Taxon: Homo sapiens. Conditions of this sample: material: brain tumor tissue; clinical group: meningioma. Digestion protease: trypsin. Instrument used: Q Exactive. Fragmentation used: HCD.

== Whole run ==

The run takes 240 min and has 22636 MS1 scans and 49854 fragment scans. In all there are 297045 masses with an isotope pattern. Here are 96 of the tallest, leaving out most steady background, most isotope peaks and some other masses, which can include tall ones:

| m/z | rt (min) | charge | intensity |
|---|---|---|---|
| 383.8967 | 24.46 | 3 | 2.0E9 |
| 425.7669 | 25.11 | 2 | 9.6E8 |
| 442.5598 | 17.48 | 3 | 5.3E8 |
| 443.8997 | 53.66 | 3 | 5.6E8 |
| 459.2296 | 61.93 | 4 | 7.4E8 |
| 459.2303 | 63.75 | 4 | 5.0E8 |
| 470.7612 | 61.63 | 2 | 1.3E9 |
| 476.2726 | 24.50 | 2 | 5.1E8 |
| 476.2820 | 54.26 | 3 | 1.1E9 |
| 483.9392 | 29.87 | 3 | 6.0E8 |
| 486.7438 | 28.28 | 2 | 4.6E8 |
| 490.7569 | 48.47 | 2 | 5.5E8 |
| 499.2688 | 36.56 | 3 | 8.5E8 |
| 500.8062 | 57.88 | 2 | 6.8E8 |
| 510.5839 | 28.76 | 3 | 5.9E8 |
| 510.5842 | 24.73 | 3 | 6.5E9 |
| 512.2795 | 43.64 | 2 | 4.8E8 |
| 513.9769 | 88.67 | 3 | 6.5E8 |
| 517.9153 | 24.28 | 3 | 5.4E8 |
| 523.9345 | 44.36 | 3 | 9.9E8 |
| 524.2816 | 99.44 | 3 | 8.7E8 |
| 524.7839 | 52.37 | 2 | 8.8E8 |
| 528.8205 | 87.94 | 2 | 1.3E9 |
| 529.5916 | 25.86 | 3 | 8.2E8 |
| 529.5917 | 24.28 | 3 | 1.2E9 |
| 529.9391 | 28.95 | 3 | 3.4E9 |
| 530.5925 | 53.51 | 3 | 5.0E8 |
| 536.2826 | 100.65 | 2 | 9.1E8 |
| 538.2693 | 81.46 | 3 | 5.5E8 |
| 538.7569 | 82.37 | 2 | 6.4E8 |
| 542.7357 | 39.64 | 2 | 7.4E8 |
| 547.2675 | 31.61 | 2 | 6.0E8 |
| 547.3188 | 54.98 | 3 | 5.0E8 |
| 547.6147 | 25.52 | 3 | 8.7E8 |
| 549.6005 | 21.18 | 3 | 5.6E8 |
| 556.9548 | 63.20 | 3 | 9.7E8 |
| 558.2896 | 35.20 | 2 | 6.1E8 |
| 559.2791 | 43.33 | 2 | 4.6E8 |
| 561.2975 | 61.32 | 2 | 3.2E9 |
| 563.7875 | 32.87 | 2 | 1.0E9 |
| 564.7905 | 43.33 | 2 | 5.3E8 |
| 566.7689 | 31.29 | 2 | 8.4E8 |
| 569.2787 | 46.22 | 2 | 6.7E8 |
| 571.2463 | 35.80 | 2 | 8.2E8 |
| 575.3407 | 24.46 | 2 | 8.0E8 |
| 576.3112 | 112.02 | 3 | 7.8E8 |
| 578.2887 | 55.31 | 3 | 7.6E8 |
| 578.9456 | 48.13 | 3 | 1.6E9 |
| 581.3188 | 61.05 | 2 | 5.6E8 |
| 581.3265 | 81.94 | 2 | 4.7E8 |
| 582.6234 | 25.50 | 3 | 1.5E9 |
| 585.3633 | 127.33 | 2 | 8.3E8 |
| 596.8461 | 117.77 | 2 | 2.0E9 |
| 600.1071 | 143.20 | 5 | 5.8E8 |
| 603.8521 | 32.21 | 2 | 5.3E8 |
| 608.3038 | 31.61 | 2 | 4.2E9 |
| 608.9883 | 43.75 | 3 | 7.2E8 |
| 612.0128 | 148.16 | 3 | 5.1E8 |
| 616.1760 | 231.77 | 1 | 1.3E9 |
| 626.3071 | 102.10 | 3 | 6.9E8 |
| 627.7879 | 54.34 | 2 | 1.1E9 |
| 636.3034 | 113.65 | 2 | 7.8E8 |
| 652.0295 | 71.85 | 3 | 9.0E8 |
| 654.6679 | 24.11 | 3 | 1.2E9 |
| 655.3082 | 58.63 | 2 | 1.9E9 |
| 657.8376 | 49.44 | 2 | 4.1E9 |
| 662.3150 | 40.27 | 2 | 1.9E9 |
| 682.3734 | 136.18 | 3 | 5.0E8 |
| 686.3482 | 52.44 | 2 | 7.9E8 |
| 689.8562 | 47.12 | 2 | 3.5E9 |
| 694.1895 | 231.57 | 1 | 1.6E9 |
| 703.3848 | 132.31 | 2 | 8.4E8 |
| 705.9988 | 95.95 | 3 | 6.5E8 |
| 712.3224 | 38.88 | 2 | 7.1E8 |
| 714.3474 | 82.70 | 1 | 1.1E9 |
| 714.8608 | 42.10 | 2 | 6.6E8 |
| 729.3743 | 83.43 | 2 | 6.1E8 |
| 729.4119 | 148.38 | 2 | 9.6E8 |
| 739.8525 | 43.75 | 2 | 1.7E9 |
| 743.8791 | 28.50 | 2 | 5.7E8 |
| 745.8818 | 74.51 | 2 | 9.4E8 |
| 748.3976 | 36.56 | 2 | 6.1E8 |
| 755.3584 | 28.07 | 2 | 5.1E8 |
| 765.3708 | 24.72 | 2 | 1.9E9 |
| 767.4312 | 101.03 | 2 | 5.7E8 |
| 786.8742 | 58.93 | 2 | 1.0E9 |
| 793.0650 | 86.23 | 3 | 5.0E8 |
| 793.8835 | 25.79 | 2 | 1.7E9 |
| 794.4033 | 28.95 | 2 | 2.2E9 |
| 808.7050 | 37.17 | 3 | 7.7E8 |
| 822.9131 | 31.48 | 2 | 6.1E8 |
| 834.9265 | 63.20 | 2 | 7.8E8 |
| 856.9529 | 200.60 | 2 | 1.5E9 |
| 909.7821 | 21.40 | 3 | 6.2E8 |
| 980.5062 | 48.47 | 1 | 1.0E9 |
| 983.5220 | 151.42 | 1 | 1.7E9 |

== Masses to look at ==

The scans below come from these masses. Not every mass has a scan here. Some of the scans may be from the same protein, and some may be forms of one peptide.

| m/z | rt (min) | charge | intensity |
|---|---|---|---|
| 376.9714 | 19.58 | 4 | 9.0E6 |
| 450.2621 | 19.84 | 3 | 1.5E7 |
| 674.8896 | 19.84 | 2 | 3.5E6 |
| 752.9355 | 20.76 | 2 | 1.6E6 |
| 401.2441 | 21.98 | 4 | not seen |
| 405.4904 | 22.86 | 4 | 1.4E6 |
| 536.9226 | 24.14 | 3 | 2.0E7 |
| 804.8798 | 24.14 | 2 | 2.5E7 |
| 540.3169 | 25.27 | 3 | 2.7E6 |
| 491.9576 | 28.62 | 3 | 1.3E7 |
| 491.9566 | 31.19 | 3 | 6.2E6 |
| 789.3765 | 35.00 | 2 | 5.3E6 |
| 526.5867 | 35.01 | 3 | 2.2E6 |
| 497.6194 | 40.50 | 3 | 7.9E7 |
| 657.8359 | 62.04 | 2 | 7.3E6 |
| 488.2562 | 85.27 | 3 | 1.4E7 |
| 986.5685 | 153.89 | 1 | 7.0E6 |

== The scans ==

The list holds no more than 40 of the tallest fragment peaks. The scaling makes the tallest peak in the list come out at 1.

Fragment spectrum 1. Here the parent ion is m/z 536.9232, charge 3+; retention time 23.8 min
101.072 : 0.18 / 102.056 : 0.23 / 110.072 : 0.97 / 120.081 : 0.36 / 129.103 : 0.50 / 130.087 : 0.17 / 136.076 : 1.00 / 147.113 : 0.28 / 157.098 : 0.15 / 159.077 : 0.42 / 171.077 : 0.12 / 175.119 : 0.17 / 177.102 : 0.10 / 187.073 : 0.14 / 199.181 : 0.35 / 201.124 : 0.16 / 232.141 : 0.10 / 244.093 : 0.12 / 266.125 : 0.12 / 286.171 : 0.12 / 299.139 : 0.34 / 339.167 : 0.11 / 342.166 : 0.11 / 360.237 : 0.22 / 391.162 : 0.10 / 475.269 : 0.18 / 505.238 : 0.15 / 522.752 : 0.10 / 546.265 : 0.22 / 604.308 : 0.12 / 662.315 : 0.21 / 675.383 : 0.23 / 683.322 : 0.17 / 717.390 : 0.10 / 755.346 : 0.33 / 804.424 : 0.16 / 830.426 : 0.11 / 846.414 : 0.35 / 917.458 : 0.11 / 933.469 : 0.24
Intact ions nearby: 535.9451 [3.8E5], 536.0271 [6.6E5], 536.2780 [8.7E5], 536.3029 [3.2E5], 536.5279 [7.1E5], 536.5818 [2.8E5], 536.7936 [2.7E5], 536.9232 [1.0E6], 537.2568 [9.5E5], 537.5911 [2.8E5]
Suggested sequence: VGEGFE[Carbamidomethyl]EETVDGRK (70%)
Source protein: Cellular retinoic acid-binding protein 1 (CRABP1, P29762), if the peptide is right
What each peak is:
102.056 imm E
120.081 imm F
129.103 a2+
130.087 y1-NH3+
147.113 y1+
157.098 b2+
244.093 int GEG
360.237 y3+
391.162 int GFE[Carbamidomethyl]
475.269 y4+
662.315 y11++
675.383 y6+
755.346 y13++
804.424 y7+
933.469 y8+

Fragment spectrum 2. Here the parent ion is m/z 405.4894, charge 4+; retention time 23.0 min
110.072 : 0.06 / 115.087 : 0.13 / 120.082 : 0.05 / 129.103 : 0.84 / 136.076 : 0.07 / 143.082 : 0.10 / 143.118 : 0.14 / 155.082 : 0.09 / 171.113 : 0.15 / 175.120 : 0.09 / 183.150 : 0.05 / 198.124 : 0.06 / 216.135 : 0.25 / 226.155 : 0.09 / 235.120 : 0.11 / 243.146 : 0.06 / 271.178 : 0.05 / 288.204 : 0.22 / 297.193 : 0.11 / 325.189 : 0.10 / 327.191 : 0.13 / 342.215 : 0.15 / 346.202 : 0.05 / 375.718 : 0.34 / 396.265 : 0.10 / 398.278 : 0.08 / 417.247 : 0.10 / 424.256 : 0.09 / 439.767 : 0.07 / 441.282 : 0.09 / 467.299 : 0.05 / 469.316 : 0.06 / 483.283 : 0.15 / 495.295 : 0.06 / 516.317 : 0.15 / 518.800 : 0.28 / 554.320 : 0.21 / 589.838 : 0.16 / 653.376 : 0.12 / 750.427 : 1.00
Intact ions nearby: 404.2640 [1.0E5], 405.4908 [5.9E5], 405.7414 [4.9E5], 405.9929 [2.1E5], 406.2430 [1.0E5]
Suggested sequence: [Carbamyl]-KVAVAAASKPHVEIR (70%)
Source protein: Cellular retinoic acid-binding protein 1 (CRABP1, P29762), if the peptide is right
What each peak is:
110.072 imm H
115.087 int AA-CO
143.082 int AA
143.118 int VA-CO
171.113 int VA
175.120 y1+
198.124 int SK-H2O
216.135 int SK
226.155 int KP
235.120 int PH
271.178 b2+
288.204 y2+
325.189 b3-NH3+
327.191 y5++
342.215 b3+
346.202 y9+++
375.718 y6++
417.247 y3+
424.256 b4-NH3+
439.767 y7++
441.282 b4+
483.283 y8++
495.295 b5-NH3+
516.317 y4+
518.800 y9++
554.320 y10++
589.838 y11++
653.376 y5+
750.427 y6+

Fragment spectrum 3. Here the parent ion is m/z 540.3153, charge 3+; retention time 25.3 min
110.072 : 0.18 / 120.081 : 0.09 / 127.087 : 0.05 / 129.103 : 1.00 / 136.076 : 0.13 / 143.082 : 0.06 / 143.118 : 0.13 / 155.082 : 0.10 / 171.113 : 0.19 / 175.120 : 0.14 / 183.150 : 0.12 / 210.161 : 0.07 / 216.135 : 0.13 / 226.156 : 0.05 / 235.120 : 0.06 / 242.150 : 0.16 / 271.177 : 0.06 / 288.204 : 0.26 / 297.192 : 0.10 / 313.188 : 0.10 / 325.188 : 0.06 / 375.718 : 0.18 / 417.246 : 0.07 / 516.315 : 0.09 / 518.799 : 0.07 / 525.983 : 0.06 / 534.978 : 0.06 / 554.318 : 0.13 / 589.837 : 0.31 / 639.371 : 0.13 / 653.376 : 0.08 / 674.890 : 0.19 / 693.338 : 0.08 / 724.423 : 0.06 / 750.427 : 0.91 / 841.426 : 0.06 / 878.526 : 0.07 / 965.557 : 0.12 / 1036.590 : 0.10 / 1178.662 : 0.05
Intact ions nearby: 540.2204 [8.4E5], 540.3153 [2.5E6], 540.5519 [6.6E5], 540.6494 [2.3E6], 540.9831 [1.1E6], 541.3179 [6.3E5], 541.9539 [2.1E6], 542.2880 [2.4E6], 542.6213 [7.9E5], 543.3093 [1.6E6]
Suggested sequence: [Carbamyl]-KVAVAAASKPHVEIR (85%)
Source protein: Cellular retinoic acid-binding protein 1 (CRABP1, P29762)
What each peak is:
110.072 imm H
127.087 b2-H2O++
143.082 int AA
143.118 int VA-CO
171.113 int VA
175.120 y1+
216.135 int SK
226.156 int KP
235.120 int PH
242.150 int AVA
271.177 b2+
288.204 y2+
313.188 int SKP
325.188 b3-NH3+
375.718 y6++
417.246 y3+
516.315 y4+
518.799 y9++
554.318 y10++
589.837 y11++
639.371 y12++
653.376 y5+
674.890 y13++
724.423 y14++
750.427 y6+
878.526 y7+
965.557 y8+
1036.590 y9+
1178.662 y11+

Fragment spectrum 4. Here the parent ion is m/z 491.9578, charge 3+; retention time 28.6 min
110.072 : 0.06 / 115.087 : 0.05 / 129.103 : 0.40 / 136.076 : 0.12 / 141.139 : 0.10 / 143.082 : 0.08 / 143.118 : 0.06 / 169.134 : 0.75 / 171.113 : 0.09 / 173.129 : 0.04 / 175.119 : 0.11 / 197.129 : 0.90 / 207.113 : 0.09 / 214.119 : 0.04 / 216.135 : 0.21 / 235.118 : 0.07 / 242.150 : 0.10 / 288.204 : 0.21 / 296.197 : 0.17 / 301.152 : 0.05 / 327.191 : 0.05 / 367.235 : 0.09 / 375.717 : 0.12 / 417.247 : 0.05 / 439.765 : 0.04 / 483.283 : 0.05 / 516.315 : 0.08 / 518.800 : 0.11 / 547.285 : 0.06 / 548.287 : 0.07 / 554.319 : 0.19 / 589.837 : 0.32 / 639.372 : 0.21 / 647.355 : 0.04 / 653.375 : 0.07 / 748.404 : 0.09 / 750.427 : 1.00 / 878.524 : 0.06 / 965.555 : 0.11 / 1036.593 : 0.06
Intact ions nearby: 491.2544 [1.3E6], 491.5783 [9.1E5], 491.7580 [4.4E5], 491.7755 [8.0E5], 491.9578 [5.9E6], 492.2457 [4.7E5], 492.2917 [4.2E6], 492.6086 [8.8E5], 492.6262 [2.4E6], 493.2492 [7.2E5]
Compared with scan 3, the neutral mass is about 145.07 Da lighter. The peaks in common include that scan's y6++, y7+, y8+, y9+, y9++, y10++, y11++ and y12++.
Suggested sequence: [Delta:H(2)C(2)]-VAVAAASKPHVEIR (85%)
Source protein: Cellular retinoic acid-binding protein 1 (CRABP1, P29762)
What each peak is:
110.072 imm H
115.087 int AA-CO
143.082 int AA
143.118 int AV-CO
169.134 a2+
171.113 int AV
175.119 y1+
197.129 b2+
214.119 int AAA
216.135 int SK
235.118 int PH
242.150 int AVA
288.204 y2+
296.197 b3+
301.152 int AAAS
327.191 y5++
367.235 b4+
375.717 y6++
417.247 y3+
439.765 y7++
483.283 y8++
516.315 y4+
518.800 y9++
554.319 y10++
589.837 y11++
639.372 y12++
653.375 y5+
750.427 y6+
878.524 y7+
965.555 y8+
1036.593 y9+

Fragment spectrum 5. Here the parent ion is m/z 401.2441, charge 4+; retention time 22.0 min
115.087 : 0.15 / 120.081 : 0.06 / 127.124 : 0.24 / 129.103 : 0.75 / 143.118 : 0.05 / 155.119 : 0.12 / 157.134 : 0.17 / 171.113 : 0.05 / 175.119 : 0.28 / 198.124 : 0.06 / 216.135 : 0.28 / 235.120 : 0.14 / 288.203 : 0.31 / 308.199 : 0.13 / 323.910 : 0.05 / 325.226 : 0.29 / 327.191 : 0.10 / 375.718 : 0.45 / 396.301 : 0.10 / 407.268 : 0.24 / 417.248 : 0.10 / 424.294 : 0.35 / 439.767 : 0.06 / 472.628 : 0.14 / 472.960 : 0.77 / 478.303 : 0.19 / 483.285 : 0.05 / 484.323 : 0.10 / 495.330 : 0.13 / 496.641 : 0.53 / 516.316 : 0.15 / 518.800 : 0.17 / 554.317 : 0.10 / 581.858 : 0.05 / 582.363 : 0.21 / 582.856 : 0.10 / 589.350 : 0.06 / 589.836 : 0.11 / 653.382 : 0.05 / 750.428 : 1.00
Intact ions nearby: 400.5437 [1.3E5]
Relative to scan 4, the neutral mass is about 128.10 Da heavier. Recurring here: that scan's y5++, y6+, y6++, y7++, y8++, y9++, y10++ and y11++. Moved by the same mass: that scan's b2+ to 325.226 (b3+ here), b3+ to 424.294 (b4+ here), b4+ to 495.330 (b5+ here).
Suggested sequence: [Delta:H(2)C(2)]-KVAVAAASKPHVEIR (80%)
Source protein: Cellular retinoic acid-binding protein 1 (CRABP1, P29762), if the peptide is right
What each peak is:
127.124 a1+
143.118 int VA-CO
155.119 b1+
171.113 int VA
175.119 y1+
198.124 int SK-H2O
216.135 int SK
235.120 int PH
288.203 y2+
308.199 b3-NH3+
325.226 b3+
327.191 y5++
375.718 y6++
396.301 a4+
407.268 b4-NH3+
417.248 y3+
424.294 b4+
439.767 y7++
478.303 b5-NH3+
483.285 y8++
495.330 b5+
516.316 y4+
518.800 y9++
554.317 y10++
589.836 y11++
653.382 y5+
750.428 y6+

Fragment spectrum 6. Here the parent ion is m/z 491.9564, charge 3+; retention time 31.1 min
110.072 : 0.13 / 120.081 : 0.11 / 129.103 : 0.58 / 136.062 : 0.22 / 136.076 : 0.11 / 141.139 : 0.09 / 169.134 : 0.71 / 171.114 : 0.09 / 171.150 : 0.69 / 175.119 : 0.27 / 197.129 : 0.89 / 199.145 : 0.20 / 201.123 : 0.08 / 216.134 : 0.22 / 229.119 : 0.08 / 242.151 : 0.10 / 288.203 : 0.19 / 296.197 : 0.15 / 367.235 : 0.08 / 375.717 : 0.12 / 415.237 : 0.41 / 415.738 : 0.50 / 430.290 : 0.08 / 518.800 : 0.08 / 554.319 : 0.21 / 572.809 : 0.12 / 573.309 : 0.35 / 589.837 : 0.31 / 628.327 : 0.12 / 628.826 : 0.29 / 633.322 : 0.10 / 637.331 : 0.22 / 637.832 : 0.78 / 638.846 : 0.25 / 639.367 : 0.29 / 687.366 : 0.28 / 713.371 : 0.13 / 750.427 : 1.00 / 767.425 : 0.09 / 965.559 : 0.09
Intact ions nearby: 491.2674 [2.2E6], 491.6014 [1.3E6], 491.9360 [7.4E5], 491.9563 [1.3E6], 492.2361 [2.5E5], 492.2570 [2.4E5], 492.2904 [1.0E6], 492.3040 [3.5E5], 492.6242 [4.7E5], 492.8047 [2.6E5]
Same precursor as scan 4, but 2 min later. The peaks in common include scan 4's y2+, y6+, y6++, y8+, y9++, y10++, y11++ and y12++.
Suggested sequence: [Delta:H(2)C(2)]-VAVAAASKPHVEIR (85%)
Source protein: Cellular retinoic acid-binding protein 1 (CRABP1, P29762)
What each peak is:
110.072 imm H
169.134 a2+
171.114 int AV
175.119 y1+
197.129 b2+
201.123 int VE-CO
216.134 int SK
229.119 int VE
242.151 int AVA
288.203 y2+
296.197 b3+
367.235 b4+
375.717 y6++
518.800 y9++
554.319 y10++
589.837 y11++
639.367 y12++
750.427 y6+
965.559 y8+

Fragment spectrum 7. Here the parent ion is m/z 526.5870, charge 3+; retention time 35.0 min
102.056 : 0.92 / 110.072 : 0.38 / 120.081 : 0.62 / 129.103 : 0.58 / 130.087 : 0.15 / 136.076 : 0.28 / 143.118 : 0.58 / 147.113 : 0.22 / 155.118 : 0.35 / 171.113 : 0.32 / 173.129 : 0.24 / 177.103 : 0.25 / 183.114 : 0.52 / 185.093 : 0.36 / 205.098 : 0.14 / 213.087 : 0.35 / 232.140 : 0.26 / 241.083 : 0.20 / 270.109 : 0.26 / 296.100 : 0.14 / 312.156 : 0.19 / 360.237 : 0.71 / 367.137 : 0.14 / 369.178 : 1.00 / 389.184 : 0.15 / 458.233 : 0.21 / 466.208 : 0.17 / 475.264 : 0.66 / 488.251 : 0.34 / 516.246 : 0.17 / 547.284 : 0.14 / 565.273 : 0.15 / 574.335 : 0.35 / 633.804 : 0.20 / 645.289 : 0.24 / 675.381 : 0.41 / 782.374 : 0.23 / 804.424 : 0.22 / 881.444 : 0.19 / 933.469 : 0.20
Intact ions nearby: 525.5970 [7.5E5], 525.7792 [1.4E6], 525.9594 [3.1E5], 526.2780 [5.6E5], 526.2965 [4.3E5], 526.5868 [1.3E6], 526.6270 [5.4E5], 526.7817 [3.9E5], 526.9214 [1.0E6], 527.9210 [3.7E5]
Suggested sequence: [Delta:H(2)C(2)]-VGEGFEEETVDGRK (90%)
Source protein: Cellular retinoic acid-binding protein 1 (CRABP1, P29762)
What each peak is:
102.056 imm E
120.081 imm F
129.103 y1-H2O+
130.087 y1-NH3+
147.113 y1+
155.118 a2+
177.103 int GF-CO
183.114 b2+
205.098 int GF
312.156 b3+
360.237 y3+
369.178 b4+
458.233 y4-NH3+
475.264 y4+
488.251 a5+
516.246 b5+
574.335 y5+
633.804 y11++
645.289 b6+
675.381 y6+
804.424 y7+
933.469 y8+

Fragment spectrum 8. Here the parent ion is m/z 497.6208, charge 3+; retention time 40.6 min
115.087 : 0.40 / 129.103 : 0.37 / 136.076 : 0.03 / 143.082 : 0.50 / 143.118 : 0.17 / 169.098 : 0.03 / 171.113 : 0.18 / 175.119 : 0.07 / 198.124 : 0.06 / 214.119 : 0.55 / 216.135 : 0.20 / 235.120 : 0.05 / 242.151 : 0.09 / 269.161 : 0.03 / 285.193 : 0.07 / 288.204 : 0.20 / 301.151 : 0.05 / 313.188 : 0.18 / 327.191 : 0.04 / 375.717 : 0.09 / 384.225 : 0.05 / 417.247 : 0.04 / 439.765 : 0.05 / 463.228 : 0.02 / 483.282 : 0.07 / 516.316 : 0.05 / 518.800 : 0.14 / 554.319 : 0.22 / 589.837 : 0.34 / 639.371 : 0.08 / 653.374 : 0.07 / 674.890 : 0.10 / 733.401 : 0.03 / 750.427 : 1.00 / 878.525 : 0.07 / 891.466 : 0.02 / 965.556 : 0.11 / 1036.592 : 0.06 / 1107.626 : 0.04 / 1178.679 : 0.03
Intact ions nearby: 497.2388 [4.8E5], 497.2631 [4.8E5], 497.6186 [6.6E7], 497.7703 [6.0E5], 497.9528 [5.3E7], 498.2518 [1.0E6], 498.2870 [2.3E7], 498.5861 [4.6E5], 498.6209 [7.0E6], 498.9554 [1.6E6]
Compared with scan 3, this peptide measures about 128.08 Da lighter. Recurring here: scan 3's y7+, y8+, y9+, y9++, y10++, y11++, y12++ and y13++.
Suggested sequence: [Carbamyl]-VAVAAASKPHVEIR (90%)
Source protein: Cellular retinoic acid-binding protein 1 (CRABP1, P29762)
What each peak is:
115.087 a1+
143.082 b1+
143.118 int AV-CO
171.113 int AV
175.119 y1+
198.124 int SK-H2O
214.119 b2+
216.135 int SK
235.120 int PH
242.151 int AVA
285.193 a3+
288.204 y2+
301.151 int AAAS
313.188 b3+
327.191 y5++
375.717 y6++
384.225 b4+
417.247 y3+
439.765 y7++
463.228 int PHVE
483.282 y8++
516.316 y4+
518.800 y9++
554.319 y10++
589.837 y11++
639.371 y12++
653.374 y5+
674.890 y13++
733.401 y6-NH3+
750.427 y6+
878.525 y7+
965.556 y8+
1036.592 y9+
1107.626 y10+

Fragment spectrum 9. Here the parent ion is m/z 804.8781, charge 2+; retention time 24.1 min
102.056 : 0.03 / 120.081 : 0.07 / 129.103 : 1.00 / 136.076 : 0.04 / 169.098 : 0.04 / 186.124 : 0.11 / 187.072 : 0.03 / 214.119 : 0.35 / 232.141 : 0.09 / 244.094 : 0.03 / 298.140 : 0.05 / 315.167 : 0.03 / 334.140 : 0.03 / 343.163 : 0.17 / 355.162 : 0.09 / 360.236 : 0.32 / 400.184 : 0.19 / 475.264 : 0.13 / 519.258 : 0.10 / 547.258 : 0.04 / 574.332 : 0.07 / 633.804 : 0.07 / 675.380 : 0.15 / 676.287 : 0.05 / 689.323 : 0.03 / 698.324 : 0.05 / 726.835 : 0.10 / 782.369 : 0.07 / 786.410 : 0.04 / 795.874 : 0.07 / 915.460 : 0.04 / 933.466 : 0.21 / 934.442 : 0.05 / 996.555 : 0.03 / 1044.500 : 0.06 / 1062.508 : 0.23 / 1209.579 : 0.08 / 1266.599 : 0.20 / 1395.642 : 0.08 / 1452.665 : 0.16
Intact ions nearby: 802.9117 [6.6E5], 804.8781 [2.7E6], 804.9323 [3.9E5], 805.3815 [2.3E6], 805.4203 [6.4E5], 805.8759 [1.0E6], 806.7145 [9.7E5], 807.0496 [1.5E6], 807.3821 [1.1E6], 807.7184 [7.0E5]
Compared with scan 7, this peptide measures about 31.00 Da heavier. Recurring here: scan 7's y3+, y4+, y5+, y6+, y8+ and y11++. Shifted by that mass: that scan's b2+ to 214.119, b3+ to 343.163, b4+ to 400.184, b5+ to 547.258.
Suggested sequence: [Carbamidomethyl]-VGEGFEEETVDGRK (85%)
Source protein: Cellular retinoic acid-binding protein 1 (CRABP1, P29762)
What each peak is:
102.056 imm E
120.081 imm F
129.103 a1+
186.124 a2+
187.072 int GE
214.119 b2+
244.094 int GEG
315.167 a3+
334.140 int EGF
343.163 b3+
360.236 y3+
400.184 b4+
475.264 y4+
519.258 a5+
547.258 b5+
574.332 y5+
633.804 y11++
675.380 y6+
689.323 y12-H2O++
698.324 y12++
726.835 y13++
786.410 y7-H2O+
795.874 p-H2O++
915.460 y8-H2O+
933.466 y8+
1044.500 y9-H2O+
1062.508 y9+
1209.579 y10+
1266.599 y11+
1395.642 y12+
1452.665 y13+

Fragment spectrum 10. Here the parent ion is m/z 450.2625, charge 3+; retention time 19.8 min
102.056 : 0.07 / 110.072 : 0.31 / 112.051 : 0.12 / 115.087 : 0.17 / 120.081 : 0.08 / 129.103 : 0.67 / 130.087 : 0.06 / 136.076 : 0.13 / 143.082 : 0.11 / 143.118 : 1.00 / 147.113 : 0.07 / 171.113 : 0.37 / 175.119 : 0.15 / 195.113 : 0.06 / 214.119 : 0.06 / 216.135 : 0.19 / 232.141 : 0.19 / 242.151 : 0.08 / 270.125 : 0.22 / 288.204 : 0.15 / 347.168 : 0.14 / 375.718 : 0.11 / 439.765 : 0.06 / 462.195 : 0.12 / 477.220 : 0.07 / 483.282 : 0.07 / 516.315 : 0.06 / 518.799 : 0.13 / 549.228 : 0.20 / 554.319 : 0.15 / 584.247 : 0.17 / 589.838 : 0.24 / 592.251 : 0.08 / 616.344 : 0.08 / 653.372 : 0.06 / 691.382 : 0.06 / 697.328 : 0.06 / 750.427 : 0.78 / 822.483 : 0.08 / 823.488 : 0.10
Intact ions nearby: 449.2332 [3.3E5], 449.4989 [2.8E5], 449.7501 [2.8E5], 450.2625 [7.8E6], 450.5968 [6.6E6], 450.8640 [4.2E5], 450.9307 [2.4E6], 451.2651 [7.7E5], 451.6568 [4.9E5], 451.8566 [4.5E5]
Relative to scan 6, this peptide measures about 125.08 Da lighter. Shared peaks include scan 6's y1+, y2+, y6+, y6++, y9++, y10++ and y11++. Moved by the same mass: scan 6's b3+ to 171.113 (b2+ here), b4+ to 242.151 (b3+ here).
Suggested sequence: AVAAASKPHVEIR (99%)
Source protein: Cellular retinoic acid-binding protein 1 (CRABP1, P29762)
What each peak is:
102.056 imm E
110.072 imm H
115.087 int AA-CO
143.082 int AA
143.118 a2+
171.113 b2+
175.119 y1+
214.119 int AAA
216.135 int SK
242.151 b3+
288.204 y2+
375.718 y6++
439.765 y7++
483.282 y8++
516.315 y4+
518.799 y9++
554.319 y10++
589.838 y11++
653.372 y5+
750.427 y6+

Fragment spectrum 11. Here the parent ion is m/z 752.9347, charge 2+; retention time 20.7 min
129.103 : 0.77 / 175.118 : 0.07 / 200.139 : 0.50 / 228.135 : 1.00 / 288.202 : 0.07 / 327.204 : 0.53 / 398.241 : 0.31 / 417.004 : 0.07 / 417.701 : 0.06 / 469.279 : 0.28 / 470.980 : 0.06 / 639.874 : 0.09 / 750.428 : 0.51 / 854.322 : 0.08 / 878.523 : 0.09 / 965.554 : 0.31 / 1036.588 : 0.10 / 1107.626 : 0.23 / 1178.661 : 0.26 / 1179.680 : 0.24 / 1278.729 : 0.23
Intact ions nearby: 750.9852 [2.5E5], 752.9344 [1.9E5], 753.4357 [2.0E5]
Relative to scan 8, the neutral mass is about 14.01 Da heavier. The peaks in common include that scan's y1+, y2+, y6+, y7+, y8+, y9+ and y10+. Shifted by that mass: that scan's b2+ to 228.135, b3+ to 327.204, b4+ to 398.241.
Suggested sequence: [Carbamidomethyl]-VAVAAASKPHVEIR (75%)
Source protein: Cellular retinoic acid-binding protein 1 (CRABP1, P29762), if the peptide is right
What each peak is:
129.103 a1+
175.118 y1+
200.139 a2+
228.135 b2+
288.202 y2+
327.204 b3+
398.241 b4+
469.279 b5+
750.428 y6+
878.523 y7+
965.554 y8+
1036.588 y9+
1107.626 y10+
1178.661 y11+

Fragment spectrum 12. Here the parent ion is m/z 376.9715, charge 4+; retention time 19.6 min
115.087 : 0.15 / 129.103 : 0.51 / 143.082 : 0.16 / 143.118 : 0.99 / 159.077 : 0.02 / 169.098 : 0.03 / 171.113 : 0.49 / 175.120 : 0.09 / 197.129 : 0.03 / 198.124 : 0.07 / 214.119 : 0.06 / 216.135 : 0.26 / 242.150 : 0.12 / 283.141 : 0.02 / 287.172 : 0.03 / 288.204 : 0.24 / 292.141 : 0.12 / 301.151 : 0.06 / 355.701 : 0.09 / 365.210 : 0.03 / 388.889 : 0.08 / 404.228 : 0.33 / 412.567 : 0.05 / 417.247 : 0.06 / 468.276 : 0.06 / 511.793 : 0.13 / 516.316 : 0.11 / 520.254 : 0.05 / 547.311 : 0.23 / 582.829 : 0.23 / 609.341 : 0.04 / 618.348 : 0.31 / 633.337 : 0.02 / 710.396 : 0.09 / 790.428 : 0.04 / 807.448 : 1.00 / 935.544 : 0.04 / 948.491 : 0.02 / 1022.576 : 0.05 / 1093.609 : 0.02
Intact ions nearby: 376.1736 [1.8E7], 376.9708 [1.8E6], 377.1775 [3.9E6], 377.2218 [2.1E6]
Relative to scan 8, this peptide measures about 14.02 Da heavier. Recurring here: scan 8's y1+, y2+, y3+ and y4+.
Suggested sequence: VAVAAASKPH[Carbamidomethyl]VEIR (75%)
Source protein: Cellular retinoic acid-binding protein 1 (CRABP1, P29762), if the peptide is right
What each peak is:
115.087 int AA-CO
143.082 int AA
143.118 a2+
159.077 int AS
171.113 b2+
175.120 y1+
198.124 int SK-H2O
214.119 int AAA
216.135 int SK
242.150 int AVA
287.172 int ASK
288.204 y2+
292.141 int PH[Carbamidomethyl]
301.151 int AAAS
355.701 y5++
365.210 y9+++
388.889 y10+++
404.228 y6++
412.567 y11+++
417.247 y3+
468.276 y7++
511.793 y8++
516.316 y4+
520.254 int PH[Carbamidomethyl]VE
547.311 y9++
582.829 y10++
609.341 b12++
618.348 y11++
633.337 int PH[Carbamidomethyl]VEI
710.396 y5+
790.428 y6-NH3+
807.448 y6+
935.544 y7+
1022.576 y8+
1093.609 y9+

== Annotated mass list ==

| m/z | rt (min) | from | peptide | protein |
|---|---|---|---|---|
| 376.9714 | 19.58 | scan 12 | VAVAAASKPH[Carbamidomethyl]VEIR (uncertain) | CRABP1, if the peptide is right |
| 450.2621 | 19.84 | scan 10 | AVAAASKPHVEIR | CRABP1 |
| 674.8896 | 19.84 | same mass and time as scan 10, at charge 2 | AVAAASKPHVEIR | CRABP1 |
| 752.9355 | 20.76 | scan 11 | [Carbamidomethyl]-VAVAAASKPHVEIR (uncertain) | CRABP1, if the peptide is right |
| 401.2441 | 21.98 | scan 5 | [Delta:H(2)C(2)]-KVAVAAASKPHVEIR (uncertain) | CRABP1, if the peptide is right |
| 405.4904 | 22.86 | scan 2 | [Carbamyl]-KVAVAAASKPHVEIR (uncertain) | CRABP1, if the peptide is right |
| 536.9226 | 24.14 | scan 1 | VGEGFE[Carbamidomethyl]EETVDGRK (uncertain) | CRABP1, if the peptide is right |
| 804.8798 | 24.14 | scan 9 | [Carbamidomethyl]-VGEGFEEETVDGRK | CRABP1 |
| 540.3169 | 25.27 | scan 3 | [Carbamyl]-KVAVAAASKPHVEIR | CRABP1 |
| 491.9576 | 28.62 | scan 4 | [Delta:H(2)C(2)]-VAVAAASKPHVEIR | CRABP1 |
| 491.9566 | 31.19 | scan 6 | [Delta:H(2)C(2)]-VAVAAASKPHVEIR | CRABP1 |
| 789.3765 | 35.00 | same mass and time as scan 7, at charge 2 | [Delta:H(2)C(2)]-VGEGFEEETVDGRK | CRABP1 |
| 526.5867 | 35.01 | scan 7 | [Delta:H(2)C(2)]-VGEGFEEETVDGRK | CRABP1 |
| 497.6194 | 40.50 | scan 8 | [Carbamyl]-VAVAAASKPHVEIR | CRABP1 |
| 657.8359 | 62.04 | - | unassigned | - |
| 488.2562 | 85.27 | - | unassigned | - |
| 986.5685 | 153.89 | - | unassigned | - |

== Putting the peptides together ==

- Scans 3, 4, 6, 7, 8, 9 and 10: 4 peptides of Cellular retinoic acid-binding protein 1 (CRABP1, P29762). These scans cover residues 31-45 and 68-81 of its 137 residues. Scans 1, 2, 5, 11 and 12 may belong here too.